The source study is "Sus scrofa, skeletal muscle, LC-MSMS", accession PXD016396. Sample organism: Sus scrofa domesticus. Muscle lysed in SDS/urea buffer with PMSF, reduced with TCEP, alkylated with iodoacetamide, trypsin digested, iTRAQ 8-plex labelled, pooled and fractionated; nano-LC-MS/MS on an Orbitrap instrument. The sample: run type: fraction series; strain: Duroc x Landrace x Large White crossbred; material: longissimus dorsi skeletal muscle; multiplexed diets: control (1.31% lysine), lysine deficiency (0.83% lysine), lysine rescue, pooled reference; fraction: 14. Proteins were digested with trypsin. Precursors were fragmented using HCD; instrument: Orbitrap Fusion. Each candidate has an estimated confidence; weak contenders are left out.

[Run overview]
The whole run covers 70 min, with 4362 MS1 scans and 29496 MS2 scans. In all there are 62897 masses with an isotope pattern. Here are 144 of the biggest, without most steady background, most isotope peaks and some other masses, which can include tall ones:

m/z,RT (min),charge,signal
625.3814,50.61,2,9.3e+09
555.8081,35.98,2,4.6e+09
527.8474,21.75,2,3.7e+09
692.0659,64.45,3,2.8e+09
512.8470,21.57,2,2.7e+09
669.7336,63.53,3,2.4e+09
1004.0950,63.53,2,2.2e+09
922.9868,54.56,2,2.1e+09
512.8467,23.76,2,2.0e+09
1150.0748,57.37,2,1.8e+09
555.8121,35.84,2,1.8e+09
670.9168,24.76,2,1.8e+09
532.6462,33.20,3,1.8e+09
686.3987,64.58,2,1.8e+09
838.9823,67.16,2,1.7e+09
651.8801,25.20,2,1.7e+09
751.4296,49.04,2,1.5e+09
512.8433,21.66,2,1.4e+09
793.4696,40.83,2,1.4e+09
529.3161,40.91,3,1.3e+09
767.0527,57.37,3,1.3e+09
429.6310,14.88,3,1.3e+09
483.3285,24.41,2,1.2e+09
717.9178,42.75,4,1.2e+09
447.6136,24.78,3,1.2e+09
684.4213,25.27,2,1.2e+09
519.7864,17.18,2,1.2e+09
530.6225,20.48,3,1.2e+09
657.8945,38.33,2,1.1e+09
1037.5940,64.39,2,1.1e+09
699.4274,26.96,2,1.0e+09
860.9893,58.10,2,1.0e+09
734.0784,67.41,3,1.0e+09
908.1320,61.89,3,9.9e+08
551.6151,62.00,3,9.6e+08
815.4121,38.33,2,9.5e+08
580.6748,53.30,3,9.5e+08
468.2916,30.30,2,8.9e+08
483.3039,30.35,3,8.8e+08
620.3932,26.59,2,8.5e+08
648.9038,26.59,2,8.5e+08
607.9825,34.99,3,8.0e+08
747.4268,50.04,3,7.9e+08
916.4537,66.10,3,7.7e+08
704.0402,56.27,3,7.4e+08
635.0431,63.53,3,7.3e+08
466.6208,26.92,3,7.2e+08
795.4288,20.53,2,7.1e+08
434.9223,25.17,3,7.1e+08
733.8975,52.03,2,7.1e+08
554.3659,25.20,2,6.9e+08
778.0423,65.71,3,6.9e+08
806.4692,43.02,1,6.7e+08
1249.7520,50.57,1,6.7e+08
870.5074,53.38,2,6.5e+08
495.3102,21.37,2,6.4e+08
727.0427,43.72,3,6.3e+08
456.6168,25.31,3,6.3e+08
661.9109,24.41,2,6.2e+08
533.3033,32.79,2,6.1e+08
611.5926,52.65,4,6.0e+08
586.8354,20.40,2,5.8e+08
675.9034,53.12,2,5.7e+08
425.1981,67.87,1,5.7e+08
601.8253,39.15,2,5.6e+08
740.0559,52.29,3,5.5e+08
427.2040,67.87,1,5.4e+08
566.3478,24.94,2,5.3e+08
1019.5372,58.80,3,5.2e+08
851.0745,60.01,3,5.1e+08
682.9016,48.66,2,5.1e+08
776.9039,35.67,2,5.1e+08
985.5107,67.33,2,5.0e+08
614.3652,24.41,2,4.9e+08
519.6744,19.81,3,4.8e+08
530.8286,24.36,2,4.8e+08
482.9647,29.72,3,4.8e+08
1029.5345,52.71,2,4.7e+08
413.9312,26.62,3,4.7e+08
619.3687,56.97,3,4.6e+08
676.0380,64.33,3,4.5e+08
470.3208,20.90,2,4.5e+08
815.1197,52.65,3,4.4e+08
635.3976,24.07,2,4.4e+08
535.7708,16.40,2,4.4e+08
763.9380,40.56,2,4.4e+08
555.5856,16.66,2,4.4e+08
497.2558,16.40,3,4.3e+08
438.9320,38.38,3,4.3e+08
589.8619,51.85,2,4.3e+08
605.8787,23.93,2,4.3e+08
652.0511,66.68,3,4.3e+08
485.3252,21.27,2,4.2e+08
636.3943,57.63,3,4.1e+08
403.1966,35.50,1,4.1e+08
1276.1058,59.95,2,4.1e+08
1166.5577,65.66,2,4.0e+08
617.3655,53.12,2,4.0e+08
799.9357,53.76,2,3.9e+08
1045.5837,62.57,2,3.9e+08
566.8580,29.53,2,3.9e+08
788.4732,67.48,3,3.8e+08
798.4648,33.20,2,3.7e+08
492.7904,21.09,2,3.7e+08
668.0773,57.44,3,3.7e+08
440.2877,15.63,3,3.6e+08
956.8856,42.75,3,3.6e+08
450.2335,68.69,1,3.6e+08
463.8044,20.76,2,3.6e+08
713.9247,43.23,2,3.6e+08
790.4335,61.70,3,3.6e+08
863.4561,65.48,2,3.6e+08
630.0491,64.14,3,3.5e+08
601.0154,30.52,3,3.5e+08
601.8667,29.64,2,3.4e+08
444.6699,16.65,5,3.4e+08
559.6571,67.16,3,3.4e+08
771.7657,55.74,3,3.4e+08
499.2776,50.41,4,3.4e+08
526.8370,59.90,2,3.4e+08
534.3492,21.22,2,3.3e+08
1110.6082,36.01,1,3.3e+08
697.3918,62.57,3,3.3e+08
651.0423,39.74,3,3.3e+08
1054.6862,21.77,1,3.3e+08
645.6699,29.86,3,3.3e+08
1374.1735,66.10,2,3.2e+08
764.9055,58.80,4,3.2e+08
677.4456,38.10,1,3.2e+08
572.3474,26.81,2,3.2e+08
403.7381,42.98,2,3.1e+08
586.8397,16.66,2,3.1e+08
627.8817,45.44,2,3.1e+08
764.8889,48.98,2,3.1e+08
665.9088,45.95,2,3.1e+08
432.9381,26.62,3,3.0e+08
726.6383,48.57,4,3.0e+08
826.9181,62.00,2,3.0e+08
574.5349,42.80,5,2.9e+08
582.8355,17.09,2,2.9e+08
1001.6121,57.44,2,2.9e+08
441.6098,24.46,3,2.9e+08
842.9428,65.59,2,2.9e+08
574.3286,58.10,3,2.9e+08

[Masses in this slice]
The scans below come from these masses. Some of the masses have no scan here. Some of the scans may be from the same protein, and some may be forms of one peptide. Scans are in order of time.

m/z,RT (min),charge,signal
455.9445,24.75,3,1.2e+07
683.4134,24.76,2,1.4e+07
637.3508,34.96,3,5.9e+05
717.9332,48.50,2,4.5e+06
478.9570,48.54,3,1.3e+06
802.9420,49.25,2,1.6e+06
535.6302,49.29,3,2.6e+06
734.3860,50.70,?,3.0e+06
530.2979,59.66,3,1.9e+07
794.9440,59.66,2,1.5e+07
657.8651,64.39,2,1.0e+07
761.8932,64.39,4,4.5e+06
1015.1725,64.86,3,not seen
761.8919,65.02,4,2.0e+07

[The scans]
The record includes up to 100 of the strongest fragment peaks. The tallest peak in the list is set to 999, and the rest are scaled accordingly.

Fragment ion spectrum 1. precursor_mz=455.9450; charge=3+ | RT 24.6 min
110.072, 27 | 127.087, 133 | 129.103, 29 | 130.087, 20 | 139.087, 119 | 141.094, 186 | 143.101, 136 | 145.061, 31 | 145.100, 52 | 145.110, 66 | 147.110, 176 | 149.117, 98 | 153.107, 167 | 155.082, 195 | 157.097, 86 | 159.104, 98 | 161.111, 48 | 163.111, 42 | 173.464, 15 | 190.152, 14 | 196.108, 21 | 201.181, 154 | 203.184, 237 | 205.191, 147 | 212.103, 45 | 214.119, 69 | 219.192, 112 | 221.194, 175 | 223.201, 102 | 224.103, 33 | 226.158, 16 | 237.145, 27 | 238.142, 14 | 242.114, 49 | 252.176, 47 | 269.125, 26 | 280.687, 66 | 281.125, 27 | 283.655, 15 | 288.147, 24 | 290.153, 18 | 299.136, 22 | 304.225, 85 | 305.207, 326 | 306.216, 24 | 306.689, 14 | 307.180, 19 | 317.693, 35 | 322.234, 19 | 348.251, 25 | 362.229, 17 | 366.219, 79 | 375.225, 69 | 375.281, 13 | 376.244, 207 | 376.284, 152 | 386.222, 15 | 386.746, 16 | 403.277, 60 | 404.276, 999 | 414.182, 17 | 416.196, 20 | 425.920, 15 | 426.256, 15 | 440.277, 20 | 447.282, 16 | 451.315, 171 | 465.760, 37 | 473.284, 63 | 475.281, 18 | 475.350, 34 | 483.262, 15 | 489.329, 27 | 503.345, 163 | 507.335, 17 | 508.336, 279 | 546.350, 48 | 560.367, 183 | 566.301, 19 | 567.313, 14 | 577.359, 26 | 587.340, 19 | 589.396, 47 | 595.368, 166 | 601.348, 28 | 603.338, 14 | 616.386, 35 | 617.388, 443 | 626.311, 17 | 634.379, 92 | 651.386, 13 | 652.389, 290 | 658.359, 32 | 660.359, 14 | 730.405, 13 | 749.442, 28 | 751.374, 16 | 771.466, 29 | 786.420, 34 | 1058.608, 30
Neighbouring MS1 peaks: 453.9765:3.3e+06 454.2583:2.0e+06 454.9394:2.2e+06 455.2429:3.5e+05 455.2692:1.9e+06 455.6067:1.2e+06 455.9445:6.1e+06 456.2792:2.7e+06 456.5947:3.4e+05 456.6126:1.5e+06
Leading candidate: (itraq8)-VVGGPGSGK(itraq8) - secure
From: Adenylate kinase isoenzyme 1 (AK1, P00571)
Fragment annotation: 127.087 (internal GP-CO), 129.103 (internal VG-CO), 145.061 (internal GS), 155.082 (internal GP), 157.097 (internal VG), 212.103 (internal GGP), 226.158 (y1++), 317.693 (y4-H2O++), 366.219 (y5-H2O++), 375.225 (y5++), 376.284 (a1+), 404.276 (b1+), 451.315 (y1+), 475.350 (a2+), 503.345 (b2+), 508.336 (y2+), 560.367 (b3+), 577.359 (y3-H2O+), 589.396 (a4+), 595.368 (y3+), 617.388 (b4+), 634.379 (y4-H2O+), 652.389 (y4+), 749.442 (y5+), 771.466 (b6+)

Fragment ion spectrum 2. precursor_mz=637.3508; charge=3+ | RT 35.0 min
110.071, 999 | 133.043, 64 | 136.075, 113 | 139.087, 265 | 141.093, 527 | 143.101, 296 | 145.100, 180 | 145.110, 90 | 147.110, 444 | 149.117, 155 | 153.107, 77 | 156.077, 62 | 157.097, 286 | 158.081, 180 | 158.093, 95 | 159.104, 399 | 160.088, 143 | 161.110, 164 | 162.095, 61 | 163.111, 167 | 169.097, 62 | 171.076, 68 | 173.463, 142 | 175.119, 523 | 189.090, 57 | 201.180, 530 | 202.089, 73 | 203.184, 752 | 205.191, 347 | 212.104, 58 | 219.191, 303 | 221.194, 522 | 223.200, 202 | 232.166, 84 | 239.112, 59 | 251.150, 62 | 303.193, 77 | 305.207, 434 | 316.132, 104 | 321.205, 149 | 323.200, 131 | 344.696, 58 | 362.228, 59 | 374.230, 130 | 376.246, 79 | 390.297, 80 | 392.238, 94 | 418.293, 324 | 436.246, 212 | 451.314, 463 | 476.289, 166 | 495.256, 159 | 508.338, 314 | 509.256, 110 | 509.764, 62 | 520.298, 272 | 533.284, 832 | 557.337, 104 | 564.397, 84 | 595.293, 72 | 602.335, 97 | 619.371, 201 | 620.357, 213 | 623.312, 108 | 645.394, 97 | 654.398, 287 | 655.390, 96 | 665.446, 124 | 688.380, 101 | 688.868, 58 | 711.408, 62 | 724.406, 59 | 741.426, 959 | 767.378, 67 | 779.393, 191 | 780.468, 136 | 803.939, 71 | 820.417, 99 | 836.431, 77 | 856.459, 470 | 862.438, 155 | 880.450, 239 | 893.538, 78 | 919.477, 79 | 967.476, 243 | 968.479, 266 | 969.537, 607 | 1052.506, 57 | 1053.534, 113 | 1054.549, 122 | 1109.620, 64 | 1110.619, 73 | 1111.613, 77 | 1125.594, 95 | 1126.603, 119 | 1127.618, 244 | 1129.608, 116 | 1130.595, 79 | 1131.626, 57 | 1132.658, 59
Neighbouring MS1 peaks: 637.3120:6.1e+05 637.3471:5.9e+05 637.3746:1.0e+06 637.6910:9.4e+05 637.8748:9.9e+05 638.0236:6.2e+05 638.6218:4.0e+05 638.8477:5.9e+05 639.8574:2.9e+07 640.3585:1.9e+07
Leading candidate: (itraq8)-SQVC(cam)THLDTLK(itraq8) - probable
From: Adenylate kinase isoenzyme 1 (AK1, P00571)
Fragment annotation: 110.071 (imm. H), 133.043 (imm. C(cam)), 392.238 (b1+), 451.314 (y1+), 509.256 (b6++), 520.298 (b2+), 557.337 (y7-H2O++), 564.397 (y2+), 602.335 (b3-NH3+), 619.371 (b3+), 623.312 (b8++), 665.446 (y3+), 779.393 (b4+), 780.468 (y4+), 862.438 (b5-H2O+), 880.450 (b5+), 893.538 (y5+), 1130.595 (b7+)

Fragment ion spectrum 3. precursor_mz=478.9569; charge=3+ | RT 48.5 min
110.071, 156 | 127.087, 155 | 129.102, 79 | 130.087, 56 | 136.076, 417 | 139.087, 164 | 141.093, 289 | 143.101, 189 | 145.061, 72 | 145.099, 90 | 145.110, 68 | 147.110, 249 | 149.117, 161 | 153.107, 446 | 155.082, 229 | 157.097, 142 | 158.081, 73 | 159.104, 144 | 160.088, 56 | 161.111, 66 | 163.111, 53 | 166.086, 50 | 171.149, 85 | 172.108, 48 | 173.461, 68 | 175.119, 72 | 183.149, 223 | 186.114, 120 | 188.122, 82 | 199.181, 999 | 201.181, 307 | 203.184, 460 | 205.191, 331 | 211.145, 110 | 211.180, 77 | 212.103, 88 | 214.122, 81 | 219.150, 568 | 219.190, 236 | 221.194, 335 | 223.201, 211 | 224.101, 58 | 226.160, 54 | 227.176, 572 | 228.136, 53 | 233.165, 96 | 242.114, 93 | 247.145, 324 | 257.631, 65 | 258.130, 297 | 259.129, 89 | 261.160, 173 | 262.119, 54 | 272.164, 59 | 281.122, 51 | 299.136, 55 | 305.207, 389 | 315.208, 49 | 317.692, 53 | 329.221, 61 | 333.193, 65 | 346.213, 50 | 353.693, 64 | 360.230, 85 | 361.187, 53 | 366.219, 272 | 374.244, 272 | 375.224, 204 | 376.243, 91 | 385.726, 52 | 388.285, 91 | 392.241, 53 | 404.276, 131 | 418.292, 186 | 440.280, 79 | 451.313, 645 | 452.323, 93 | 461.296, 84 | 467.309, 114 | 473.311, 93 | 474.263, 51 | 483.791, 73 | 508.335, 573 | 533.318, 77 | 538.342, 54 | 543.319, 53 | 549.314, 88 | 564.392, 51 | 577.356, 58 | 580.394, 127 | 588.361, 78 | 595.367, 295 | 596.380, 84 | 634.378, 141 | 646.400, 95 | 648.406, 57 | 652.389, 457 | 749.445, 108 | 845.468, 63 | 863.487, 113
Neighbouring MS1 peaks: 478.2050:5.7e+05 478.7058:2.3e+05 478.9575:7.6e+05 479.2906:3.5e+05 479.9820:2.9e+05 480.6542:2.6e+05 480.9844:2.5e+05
Relative to scan 1, the neutral mass is about 69.04 Da heavier. The peaks in common include that scan's y1+, y1++, y2+, y3+, y4+, y5+ and y5++. Shifted by that mass: that scan's b1+ to 473.311 (b4+ here).
Leading candidate: IIFVVGGPGSGK(itraq8) - secure
From: Adenylate kinase isoenzyme 1 (AK1, P00571)
Fragment annotation: 199.181 (a2+), 212.103 (internal GGP), 224.101 (internal PGS-H2O), 226.160 (y1++), 227.176 (b2+), 242.114 (internal PGS), 317.692 (y4-H2O++), 346.213 (internal FVV), 366.219 (y5-H2O++), 374.244 (b3+), 375.224 (y5++), 451.313 (y1+), 473.311 (b4+), 508.335 (y2+), 577.356 (y3-H2O+), 595.367 (y3+), 634.378 (y4-H2O+), 652.389 (y4+), 749.445 (y5+), 845.468 (y7-H2O+), 863.487 (y7+)

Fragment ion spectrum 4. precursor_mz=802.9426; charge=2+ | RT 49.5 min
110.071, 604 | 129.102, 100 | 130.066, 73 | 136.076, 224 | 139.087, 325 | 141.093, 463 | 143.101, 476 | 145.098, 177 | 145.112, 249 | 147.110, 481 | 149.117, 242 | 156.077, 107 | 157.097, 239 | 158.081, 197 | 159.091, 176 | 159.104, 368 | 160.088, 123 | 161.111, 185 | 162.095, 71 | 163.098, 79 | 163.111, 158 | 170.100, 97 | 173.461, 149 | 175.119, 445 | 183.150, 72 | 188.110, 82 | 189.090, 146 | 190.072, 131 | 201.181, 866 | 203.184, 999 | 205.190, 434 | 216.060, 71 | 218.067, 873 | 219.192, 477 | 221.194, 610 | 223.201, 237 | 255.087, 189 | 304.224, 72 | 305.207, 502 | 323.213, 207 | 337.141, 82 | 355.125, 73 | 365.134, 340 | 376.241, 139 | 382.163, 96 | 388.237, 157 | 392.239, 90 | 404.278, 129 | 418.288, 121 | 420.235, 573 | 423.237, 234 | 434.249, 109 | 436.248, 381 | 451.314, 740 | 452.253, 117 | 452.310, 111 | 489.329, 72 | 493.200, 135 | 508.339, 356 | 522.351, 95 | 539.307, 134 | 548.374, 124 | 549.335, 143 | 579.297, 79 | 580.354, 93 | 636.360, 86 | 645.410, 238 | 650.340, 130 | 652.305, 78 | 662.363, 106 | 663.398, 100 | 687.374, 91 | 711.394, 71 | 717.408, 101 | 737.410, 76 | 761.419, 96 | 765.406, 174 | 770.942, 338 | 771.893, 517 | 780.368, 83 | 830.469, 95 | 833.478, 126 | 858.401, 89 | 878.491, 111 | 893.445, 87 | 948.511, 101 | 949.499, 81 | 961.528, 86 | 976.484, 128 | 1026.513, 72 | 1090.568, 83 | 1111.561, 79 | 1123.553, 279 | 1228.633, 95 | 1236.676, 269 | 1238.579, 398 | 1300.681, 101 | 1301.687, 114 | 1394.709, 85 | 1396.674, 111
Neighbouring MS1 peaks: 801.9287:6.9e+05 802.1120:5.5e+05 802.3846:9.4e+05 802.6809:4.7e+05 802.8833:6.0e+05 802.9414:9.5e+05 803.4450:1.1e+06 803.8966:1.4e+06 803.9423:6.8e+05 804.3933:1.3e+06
Leading candidate: (itraq8)-MLSEIM(ox)EK(itraq8) - probable
From: Adenylate kinase isoenzyme 1 (AK1, P00571)
Fragment annotation: 305.207 (intact tag), 436.248 (b1+), 451.314 (y1+), 549.335 (b2+), 580.354 (y2+), 636.360 (b3+), 737.410 (a4+), 765.406 (b4+), 770.942 (prec-CH4SO++), 878.491 (b5+), 961.528 (b6-CH4SO+), 1090.568 (b7-CH4SO+)

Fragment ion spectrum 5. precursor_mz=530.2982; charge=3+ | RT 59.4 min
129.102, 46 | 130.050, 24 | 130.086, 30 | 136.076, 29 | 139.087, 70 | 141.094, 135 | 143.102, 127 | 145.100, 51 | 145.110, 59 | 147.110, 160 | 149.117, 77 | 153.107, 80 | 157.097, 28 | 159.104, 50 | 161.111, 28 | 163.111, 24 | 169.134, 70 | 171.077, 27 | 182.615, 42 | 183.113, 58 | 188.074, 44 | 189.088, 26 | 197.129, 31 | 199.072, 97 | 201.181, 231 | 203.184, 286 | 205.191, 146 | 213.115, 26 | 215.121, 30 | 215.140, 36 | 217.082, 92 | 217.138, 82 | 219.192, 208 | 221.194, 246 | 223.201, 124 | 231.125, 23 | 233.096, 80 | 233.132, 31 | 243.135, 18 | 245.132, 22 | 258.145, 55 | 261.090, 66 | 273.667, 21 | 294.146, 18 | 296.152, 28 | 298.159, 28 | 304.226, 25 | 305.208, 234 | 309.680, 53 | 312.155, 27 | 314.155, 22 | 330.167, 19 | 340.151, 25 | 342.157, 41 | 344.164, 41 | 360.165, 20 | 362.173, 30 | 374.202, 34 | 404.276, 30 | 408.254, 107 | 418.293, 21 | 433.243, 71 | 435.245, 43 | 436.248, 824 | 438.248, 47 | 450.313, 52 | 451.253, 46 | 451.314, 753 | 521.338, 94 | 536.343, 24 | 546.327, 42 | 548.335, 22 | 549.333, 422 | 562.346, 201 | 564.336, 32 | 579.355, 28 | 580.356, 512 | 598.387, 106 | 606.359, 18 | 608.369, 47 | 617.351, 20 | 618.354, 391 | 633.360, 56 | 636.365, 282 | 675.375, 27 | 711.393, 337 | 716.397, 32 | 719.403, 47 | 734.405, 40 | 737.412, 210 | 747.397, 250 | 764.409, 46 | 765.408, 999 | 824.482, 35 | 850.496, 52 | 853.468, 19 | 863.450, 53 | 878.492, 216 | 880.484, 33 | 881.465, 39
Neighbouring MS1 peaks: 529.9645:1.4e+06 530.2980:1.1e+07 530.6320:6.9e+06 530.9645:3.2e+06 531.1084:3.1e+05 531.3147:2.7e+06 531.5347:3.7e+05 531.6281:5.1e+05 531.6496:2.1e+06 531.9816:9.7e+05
Compared with scan 4, the neutral mass is about 16.00 Da lighter. Shared peaks include that scan's b1+, b2+, b3+, b4+, b5+, y1+ and y2+.
Leading candidate: (itraq8)-MLSEIMEK(itraq8) - secure
From: Adenylate kinase isoenzyme 1 (AK1, P00571)
Fragment annotation: 199.072 (internal SE-H2O), 217.082 (internal SE), 233.096 (internal ME-CO), 243.135 (internal EI), 245.132 (internal IM), 261.090 (internal ME), 305.208 (intact tag), 408.254 (a1+), 436.248 (b1+), 451.314 (y1+), 521.338 (a2+), 549.333 (b2+), 562.346 (y2-H2O+), 580.356 (y2+), 608.369 (a3+), 618.354 (b3-H2O+), 636.365 (b3+), 711.393 (y3+), 737.412 (a4+), 747.397 (b4-H2O+), 765.408 (b4+), 824.482 (y4+), 850.496 (a5+), 878.492 (b5+)

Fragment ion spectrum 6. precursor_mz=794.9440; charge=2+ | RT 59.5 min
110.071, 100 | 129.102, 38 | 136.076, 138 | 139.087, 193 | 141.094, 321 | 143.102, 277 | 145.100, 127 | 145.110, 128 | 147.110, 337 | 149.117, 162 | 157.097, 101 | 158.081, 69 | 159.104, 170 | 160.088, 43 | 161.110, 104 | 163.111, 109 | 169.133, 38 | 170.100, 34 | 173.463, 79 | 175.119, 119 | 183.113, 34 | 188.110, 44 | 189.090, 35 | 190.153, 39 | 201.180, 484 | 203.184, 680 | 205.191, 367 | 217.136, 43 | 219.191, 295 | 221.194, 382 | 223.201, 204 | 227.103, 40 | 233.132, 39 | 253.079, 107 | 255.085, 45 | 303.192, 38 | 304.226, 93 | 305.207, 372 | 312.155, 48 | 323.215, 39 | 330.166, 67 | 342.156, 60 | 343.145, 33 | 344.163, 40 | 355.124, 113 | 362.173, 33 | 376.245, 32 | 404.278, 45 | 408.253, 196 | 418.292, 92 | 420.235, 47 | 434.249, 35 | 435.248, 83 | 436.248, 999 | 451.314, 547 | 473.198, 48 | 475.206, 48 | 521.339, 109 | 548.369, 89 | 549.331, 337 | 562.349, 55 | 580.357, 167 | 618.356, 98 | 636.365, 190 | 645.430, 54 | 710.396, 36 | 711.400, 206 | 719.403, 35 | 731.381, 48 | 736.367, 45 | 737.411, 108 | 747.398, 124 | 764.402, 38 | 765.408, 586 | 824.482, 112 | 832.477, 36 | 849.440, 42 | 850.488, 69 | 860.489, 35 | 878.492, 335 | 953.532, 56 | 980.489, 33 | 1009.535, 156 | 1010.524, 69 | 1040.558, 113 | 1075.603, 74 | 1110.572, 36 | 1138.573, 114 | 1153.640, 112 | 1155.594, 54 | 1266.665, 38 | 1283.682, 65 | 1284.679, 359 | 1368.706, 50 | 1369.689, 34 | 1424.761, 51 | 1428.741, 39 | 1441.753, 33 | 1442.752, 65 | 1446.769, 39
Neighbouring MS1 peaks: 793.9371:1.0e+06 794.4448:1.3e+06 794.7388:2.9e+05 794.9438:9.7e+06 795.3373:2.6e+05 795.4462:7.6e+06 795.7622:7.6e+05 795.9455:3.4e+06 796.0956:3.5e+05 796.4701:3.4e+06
Same neutral mass as scan 5, in a different charge state and at about the same time. Recurring here: that scan's b2+, b3+, b4+, b5+, y1+, y2+, y3+ and y4+.
Leading candidate: (itraq8)-MLSEIMEK(itraq8) - secure
From: Adenylate kinase isoenzyme 1 (AK1, P00571)
Fragment annotation: 312.155 (internal LSE-H2O), 330.166 (internal LSE), 408.253 (a1+), 436.248 (b1+), 451.314 (y1+), 521.339 (a2+), 549.331 (b2+), 562.349 (y2-H2O+), 580.357 (y2+), 618.356 (b3-H2O+), 636.365 (b3+), 711.400 (y3+), 737.411 (a4+), 747.398 (b4-H2O+), 765.408 (b4+), 824.482 (y4+), 860.489 (b5-H2O+), 878.492 (b5+), 953.532 (y5+), 1009.535 (b6+), 1040.558 (y6+), 1110.572 (a7+), 1138.573 (b7+), 1153.640 (y7+)

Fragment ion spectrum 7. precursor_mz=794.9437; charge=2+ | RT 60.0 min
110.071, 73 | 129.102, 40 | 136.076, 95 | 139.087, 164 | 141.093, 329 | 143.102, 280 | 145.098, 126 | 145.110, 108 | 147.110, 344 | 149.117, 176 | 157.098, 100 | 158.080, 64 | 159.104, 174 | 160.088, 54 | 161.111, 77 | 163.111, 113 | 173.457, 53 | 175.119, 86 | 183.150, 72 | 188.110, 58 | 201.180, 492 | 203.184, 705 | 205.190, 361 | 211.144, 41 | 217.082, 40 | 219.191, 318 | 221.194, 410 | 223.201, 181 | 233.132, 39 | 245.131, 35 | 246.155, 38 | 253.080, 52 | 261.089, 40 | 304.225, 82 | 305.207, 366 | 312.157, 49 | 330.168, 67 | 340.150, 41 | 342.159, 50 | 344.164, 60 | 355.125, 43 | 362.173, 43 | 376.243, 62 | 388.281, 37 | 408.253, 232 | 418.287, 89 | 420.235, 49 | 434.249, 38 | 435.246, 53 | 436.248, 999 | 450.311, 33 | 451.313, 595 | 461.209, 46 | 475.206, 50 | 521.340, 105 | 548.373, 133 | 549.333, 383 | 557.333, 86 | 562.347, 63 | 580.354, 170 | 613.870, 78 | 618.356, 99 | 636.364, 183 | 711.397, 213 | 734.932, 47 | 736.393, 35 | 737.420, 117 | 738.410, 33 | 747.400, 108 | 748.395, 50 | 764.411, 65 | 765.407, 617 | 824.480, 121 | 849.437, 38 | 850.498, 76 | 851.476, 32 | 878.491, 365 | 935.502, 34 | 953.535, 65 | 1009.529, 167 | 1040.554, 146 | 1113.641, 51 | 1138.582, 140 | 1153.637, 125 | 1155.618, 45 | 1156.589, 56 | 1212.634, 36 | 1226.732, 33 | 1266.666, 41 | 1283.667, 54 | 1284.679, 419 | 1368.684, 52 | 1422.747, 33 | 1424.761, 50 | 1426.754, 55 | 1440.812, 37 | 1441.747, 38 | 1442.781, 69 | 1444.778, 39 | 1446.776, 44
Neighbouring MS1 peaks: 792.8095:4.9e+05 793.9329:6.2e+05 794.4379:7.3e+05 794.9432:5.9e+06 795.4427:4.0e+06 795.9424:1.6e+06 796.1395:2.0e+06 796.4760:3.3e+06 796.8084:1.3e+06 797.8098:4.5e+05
The same neutral mass as scan 5, in a different charge state. Shared peaks include that scan's b2+, b3+, b4+, b5+, y1+, y2+, y3+ and y4+.
Leading candidate: (itraq8)-MLSEIMEK(itraq8) - secure
From: Adenylate kinase isoenzyme 1 (AK1, P00571)
Fragment annotation: 408.253 (a1+), 436.248 (b1+), 451.313 (y1+), 521.340 (a2+), 549.333 (b2+), 562.347 (y2-H2O+), 580.354 (y2+), 618.356 (b3-H2O+), 636.364 (b3+), 711.397 (y3+), 747.400 (b4-H2O+), 765.407 (b4+), 824.480 (y4+), 850.498 (a5+), 878.491 (b5+), 1009.529 (b6+), 1040.554 (y6+), 1153.637 (y7+)

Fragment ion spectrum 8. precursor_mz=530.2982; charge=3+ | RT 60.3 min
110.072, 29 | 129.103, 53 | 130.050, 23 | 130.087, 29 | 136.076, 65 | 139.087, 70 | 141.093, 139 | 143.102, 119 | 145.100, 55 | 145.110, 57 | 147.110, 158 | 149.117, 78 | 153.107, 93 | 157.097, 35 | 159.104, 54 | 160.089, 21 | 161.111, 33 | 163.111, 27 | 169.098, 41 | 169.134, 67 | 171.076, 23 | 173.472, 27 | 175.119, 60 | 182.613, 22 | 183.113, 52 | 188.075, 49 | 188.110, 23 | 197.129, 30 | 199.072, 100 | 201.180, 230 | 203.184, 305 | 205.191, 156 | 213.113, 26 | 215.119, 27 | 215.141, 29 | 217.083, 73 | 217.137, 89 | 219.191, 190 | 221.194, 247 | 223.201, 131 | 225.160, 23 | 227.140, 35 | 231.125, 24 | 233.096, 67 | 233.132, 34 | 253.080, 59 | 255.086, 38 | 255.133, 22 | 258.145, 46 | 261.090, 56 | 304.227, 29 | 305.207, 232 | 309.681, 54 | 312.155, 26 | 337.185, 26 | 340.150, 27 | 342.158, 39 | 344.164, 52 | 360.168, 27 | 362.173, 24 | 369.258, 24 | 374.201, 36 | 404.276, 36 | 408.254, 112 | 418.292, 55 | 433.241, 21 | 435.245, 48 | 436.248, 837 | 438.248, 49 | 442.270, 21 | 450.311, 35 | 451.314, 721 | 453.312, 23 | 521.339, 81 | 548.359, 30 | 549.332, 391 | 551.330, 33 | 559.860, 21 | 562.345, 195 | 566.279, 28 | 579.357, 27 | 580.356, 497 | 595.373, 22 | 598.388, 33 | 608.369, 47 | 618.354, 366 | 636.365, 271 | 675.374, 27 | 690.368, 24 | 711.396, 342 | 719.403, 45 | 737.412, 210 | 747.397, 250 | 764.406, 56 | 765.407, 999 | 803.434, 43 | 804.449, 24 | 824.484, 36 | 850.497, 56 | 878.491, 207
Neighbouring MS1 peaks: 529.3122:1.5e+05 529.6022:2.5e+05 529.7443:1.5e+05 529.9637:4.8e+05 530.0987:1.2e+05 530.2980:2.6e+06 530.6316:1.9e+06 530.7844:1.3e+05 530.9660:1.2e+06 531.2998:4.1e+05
Same precursor as scan 5. Recurring here: scan 5's b2+, b3+, b4+, b5+, y1+, y2+, y3+ and y4+.
Leading candidate: (itraq8)-MLSEIMEK(itraq8) - secure
From: Adenylate kinase isoenzyme 1 (AK1, P00571)
Fragment annotation: 199.072 (internal SE-H2O), 217.083 (internal SE), 233.096 (internal ME-CO), 261.090 (internal ME), 408.254 (a1+), 436.248 (b1+), 451.314 (y1+), 521.339 (a2+), 549.332 (b2+), 562.345 (y2-H2O+), 580.356 (y2+), 608.369 (a3+), 618.354 (b3-H2O+), 636.365 (b3+), 711.396 (y3+), 737.412 (a4+), 747.397 (b4-H2O+), 765.407 (b4+), 824.484 (y4+), 850.497 (a5+), 878.491 (b5+)

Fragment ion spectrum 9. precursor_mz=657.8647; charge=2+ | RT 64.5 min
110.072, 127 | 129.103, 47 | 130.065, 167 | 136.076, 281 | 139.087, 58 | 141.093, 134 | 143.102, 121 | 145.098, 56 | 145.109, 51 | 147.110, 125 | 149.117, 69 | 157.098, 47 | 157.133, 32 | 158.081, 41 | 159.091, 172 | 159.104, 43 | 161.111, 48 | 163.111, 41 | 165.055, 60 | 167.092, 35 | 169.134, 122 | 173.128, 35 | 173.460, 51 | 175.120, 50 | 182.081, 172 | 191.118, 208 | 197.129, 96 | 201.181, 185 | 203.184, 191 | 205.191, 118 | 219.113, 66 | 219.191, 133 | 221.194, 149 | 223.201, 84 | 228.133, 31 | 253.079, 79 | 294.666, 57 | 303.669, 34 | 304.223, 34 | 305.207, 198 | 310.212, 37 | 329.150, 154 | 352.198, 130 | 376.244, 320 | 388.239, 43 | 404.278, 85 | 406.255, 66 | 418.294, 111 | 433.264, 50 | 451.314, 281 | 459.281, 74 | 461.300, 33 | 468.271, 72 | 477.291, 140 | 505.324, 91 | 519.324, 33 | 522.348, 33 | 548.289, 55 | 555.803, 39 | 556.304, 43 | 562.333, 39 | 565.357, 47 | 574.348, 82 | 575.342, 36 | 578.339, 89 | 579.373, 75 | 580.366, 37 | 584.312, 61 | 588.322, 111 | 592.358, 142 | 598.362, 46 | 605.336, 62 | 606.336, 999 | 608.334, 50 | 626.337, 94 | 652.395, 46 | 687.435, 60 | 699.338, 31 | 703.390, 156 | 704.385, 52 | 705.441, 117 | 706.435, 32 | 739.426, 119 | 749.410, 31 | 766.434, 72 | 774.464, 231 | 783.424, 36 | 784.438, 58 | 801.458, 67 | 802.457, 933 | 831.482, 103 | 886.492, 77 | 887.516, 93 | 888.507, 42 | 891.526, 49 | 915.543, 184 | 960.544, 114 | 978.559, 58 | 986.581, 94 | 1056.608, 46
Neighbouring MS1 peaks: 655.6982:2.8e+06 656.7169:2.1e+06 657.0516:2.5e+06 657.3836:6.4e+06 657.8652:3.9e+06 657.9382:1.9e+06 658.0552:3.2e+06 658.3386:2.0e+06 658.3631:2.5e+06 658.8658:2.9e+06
Leading candidate: (itraq8)-ATEPVIAFY - secure
From: Adenylate kinase isoenzyme 1 (AK1, P00571)
Fragment annotation: 136.076 (imm. Y), 182.081 (y1+), 310.212 (internal PVI), 329.150 (y2+), 376.244 (b1+), 459.281 (b2-H2O+), 477.291 (b2+), 578.339 (a3+), 588.322 (b3-H2O+), 606.336 (b3+), 703.390 (b4+), 774.464 (a5+), 784.438 (b5-H2O+), 802.457 (b5+), 915.543 (b6+), 986.581 (b7+)

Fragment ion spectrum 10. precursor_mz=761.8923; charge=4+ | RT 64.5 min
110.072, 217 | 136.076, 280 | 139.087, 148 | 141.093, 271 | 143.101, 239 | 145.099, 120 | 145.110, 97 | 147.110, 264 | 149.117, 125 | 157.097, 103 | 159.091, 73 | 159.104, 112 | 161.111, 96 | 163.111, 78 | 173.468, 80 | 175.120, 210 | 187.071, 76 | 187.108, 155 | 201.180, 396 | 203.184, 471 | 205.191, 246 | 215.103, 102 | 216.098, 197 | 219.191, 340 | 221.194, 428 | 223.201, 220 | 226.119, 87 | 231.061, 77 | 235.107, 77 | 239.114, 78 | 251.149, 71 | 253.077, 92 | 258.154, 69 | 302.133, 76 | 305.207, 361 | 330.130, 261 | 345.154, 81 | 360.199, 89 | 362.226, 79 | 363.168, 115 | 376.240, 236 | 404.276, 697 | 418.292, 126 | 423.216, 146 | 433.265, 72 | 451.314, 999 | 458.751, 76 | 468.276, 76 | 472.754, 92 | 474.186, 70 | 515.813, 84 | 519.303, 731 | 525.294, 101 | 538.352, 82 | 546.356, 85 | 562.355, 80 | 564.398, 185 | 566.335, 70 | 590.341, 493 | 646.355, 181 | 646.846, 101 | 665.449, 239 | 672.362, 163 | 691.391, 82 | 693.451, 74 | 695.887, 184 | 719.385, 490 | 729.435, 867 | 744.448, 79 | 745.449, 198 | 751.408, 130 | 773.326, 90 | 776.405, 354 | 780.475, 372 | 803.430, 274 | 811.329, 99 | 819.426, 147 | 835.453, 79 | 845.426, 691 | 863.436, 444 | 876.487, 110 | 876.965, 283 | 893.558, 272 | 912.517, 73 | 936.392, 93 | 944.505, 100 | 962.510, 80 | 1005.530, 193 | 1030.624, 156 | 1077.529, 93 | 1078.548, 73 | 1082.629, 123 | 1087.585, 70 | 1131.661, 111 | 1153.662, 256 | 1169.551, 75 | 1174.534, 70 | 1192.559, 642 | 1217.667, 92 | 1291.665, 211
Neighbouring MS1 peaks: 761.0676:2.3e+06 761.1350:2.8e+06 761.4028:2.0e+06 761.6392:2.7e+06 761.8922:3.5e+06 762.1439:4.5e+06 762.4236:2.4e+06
Leading candidate: (itraq8)-VN(deam)AEGSVDDVFSQVC(cam)THLDTLK(itraq8) via the M+1 peak - probable
From: Adenylate kinase isoenzyme 1 (AK1, P00571)
Fragment annotation: 110.072 (imm. H), 187.071 (internal N(deam)A), 187.108 (internal SV), 215.103 (internal VD), 216.098 (internal SQ), 231.061 (internal DD), 235.107 (internal FS), 239.114 (internal TH), 251.149 (internal HL), 302.133 (internal SVD), 330.130 (internal VDD), 345.154 (internal FSQ-H2O), 363.168 (internal FSQ), 404.276 (b1+), 451.314 (y1+), 515.813 (y6++), 519.303 (b2+), 562.355 (a3+), 564.398 (y2+), 566.335 (y7++), 590.341 (b3+), 646.355 (y8++), 665.449 (y3+), 691.391 (a4+), 695.887 (y9++), 719.385 (b4+), 751.408 (y10-NH3++), 776.405 (b5+), 780.475 (y4+), 803.430 (y11++), 845.426 (b6-H2O+), 863.436 (b6+), 876.965 (y12++), 893.558 (y5+), 944.505 (b7-H2O+), 962.510 (b7+), 1030.624 (y6+), 1077.529 (b8+), 1131.661 (y7+), 1174.534 (b9-H2O+), 1192.559 (b9+)

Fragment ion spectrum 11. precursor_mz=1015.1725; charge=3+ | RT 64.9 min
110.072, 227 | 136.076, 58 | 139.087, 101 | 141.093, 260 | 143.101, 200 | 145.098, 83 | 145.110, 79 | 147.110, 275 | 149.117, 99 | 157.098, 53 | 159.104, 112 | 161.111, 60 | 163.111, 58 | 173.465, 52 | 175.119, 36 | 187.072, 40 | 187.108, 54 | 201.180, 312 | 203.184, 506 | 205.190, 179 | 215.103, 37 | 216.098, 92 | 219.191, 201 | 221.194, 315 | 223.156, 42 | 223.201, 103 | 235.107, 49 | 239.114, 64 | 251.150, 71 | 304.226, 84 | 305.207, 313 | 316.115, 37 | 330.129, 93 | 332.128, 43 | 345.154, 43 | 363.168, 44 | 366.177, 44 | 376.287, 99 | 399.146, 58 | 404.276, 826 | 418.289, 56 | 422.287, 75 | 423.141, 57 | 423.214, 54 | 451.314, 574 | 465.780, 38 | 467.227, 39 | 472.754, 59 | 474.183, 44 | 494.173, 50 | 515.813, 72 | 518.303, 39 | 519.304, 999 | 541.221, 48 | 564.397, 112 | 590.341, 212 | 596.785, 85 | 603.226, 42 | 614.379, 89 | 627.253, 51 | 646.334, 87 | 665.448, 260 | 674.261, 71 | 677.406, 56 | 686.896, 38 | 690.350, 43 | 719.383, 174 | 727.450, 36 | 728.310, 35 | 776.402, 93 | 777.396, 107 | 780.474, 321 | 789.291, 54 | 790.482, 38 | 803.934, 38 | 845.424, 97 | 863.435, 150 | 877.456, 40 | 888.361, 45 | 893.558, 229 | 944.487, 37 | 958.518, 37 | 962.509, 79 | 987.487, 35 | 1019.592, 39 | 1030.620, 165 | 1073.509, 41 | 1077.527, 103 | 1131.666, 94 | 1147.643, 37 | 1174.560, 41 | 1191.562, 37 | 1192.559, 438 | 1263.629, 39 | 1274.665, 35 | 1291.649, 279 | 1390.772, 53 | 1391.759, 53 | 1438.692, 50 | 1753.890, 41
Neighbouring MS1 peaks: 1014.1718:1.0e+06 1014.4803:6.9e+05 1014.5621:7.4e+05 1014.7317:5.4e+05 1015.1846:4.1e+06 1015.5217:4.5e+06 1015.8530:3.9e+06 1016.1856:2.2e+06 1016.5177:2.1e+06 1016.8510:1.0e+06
Against scan 2, this peptide measures about 1133.47 Da heavier. The peaks in common include that scan's y1+, y2+, y3+, y4+ and y5+.
Leading candidate: (itraq8)-VN(deam)AEGSVDDVFSQVC(cam)THLDTLK(itraq8) - probable
From: Adenylate kinase isoenzyme 1 (AK1, P00571)
Fragment annotation: 110.072 (imm. H), 187.072 (internal N(deam)A), 187.108 (internal SV), 215.103 (internal VD), 216.098 (internal SQ), 223.156 (internal HL-CO), 235.107 (internal FS), 239.114 (internal TH), 251.150 (internal HL), 316.115 (internal N(deam)AE), 330.129 (internal VDD), 366.177 (internal HLD), 376.287 (a1+), 404.276 (b1+), 451.314 (y1+), 515.813 (y6++), 519.304 (b2+), 564.397 (y2+), 590.341 (b3+), 665.448 (y3+), 719.383 (b4+), 776.402 (b5+), 780.474 (y4+), 845.424 (b6-H2O+), 863.435 (b6+), 893.558 (y5+), 944.487 (b7-H2O+), 962.509 (b7+), 1030.620 (y6+), 1077.527 (b8+), 1131.666 (y7+), 1174.560 (b9-H2O+), 1192.559 (b9+), 1263.629 (a10+), 1274.665 (y8-NH3+), 1291.649 (b10+), 1390.772 (y9+), 1438.692 (b11+)

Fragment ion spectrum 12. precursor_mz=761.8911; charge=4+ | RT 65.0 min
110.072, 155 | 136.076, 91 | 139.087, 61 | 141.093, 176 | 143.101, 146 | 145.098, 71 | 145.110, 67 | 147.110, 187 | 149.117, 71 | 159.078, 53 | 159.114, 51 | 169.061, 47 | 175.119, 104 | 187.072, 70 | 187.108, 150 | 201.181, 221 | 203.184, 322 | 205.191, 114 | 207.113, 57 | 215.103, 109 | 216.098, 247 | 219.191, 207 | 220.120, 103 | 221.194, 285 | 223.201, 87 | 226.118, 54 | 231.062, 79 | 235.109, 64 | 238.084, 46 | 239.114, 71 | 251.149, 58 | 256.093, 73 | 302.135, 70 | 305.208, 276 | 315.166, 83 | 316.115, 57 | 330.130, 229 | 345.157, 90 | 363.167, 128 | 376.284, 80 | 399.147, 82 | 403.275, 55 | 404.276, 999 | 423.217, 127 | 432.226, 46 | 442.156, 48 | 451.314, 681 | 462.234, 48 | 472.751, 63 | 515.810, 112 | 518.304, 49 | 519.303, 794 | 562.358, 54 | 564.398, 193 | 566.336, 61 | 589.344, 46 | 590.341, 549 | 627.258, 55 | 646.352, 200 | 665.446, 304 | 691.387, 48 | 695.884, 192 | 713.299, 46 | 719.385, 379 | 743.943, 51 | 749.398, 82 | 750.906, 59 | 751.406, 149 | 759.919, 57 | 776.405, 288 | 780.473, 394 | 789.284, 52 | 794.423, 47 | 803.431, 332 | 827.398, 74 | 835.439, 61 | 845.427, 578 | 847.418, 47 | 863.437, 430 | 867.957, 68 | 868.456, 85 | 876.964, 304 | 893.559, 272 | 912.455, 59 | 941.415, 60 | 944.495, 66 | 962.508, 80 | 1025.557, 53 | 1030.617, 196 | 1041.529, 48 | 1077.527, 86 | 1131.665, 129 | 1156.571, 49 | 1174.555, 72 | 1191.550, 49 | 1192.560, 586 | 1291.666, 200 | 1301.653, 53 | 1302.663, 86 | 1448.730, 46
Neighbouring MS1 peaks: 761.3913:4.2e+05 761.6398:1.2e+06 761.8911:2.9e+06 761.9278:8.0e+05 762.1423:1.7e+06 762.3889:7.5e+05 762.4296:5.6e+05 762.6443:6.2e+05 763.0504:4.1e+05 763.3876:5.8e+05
Leading candidate: (itraq8)-VN(deam)AEGSVDDVFSQVC(cam)THLDTLK(itraq8) via the M+1 peak - probable
From: Adenylate kinase isoenzyme 1 (AK1, P00571)
Fragment annotation: 110.072 (imm. H), 159.114 (internal SV-CO), 187.072 (internal N(deam)A), 187.108 (internal SV), 207.113 (internal FS-CO), 215.103 (internal VD), 216.098 (internal SQ), 231.062 (internal DD), 235.109 (internal FS), 239.114 (internal TH), 251.149 (internal HL), 302.135 (internal SVD), 315.166 (internal SQV), 316.115 (internal N(deam)AE), 330.130 (internal VDD), 345.157 (internal FSQ-H2O), 363.167 (internal FSQ), 376.284 (a1+), 404.276 (b1+), 451.314 (y1+), 462.234 (internal VFSQ), 515.810 (y6++), 519.303 (b2+), 564.398 (y2+), 566.336 (y7++), 590.341 (b3+), 646.352 (y8++), 665.446 (y3+), 691.387 (a4+), 695.884 (y9++), 719.385 (b4+), 750.906 (y10-H2O++), 751.406 (y10-NH3++), 759.919 (y10++), 776.405 (b5+), 780.473 (y4+), 794.423 (y11-H2O++), 803.431 (y11++), 835.439 (a6+), 845.427 (b6-H2O+), 863.437 (b6+), 867.957 (y12-H2O++), 868.456 (y12-NH3++), 876.964 (y12++), 893.559 (y5+), 944.495 (b7-H2O+), 962.508 (b7+), 1030.617 (y6+), 1041.529 (y15++), 1077.527 (b8+), 1131.665 (y7+), 1174.555 (b9-H2O+), 1192.560 (b9+)

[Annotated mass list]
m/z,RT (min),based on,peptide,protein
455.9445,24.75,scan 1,(itraq8)-VVGGPGSGK(itraq8),AK1
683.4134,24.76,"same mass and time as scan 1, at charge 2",(itraq8)-VVGGPGSGK(itraq8),AK1
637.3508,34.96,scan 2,(itraq8)-SQVC(cam)THLDTLK(itraq8),AK1
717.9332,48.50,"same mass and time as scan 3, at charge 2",IIFVVGGPGSGK(itraq8),AK1
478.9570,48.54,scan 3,IIFVVGGPGSGK(itraq8),AK1
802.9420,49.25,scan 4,(itraq8)-MLSEIM(ox)EK(itraq8),AK1
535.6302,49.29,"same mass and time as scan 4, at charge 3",(itraq8)-MLSEIM(ox)EK(itraq8),AK1
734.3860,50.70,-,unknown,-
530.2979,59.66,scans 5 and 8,(itraq8)-MLSEIMEK(itraq8),AK1
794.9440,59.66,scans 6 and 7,(itraq8)-MLSEIMEK(itraq8),AK1
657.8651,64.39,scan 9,(itraq8)-ATEPVIAFY,AK1
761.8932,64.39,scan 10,(itraq8)-VN(deam)AEGSVDDVFSQVC(cam)THLDTLK(itraq8) via the M+1 peak,AK1
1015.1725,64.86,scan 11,(itraq8)-VN(deam)AEGSVDDVFSQVC(cam)THLDTLK(itraq8),AK1
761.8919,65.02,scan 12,(itraq8)-VN(deam)AEGSVDDVFSQVC(cam)THLDTLK(itraq8) via the M+1 peak,AK1

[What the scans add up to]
- Scans 1, 2, 3, 4, 5, 6, 7, 8, 9, 10, 11 and 12: 6 peptides of Adenylate kinase isoenzyme 1 (AK1, P00571). These scans cover residues 10-21, 56-63, 156-164 and 173-194 of its 194 residues.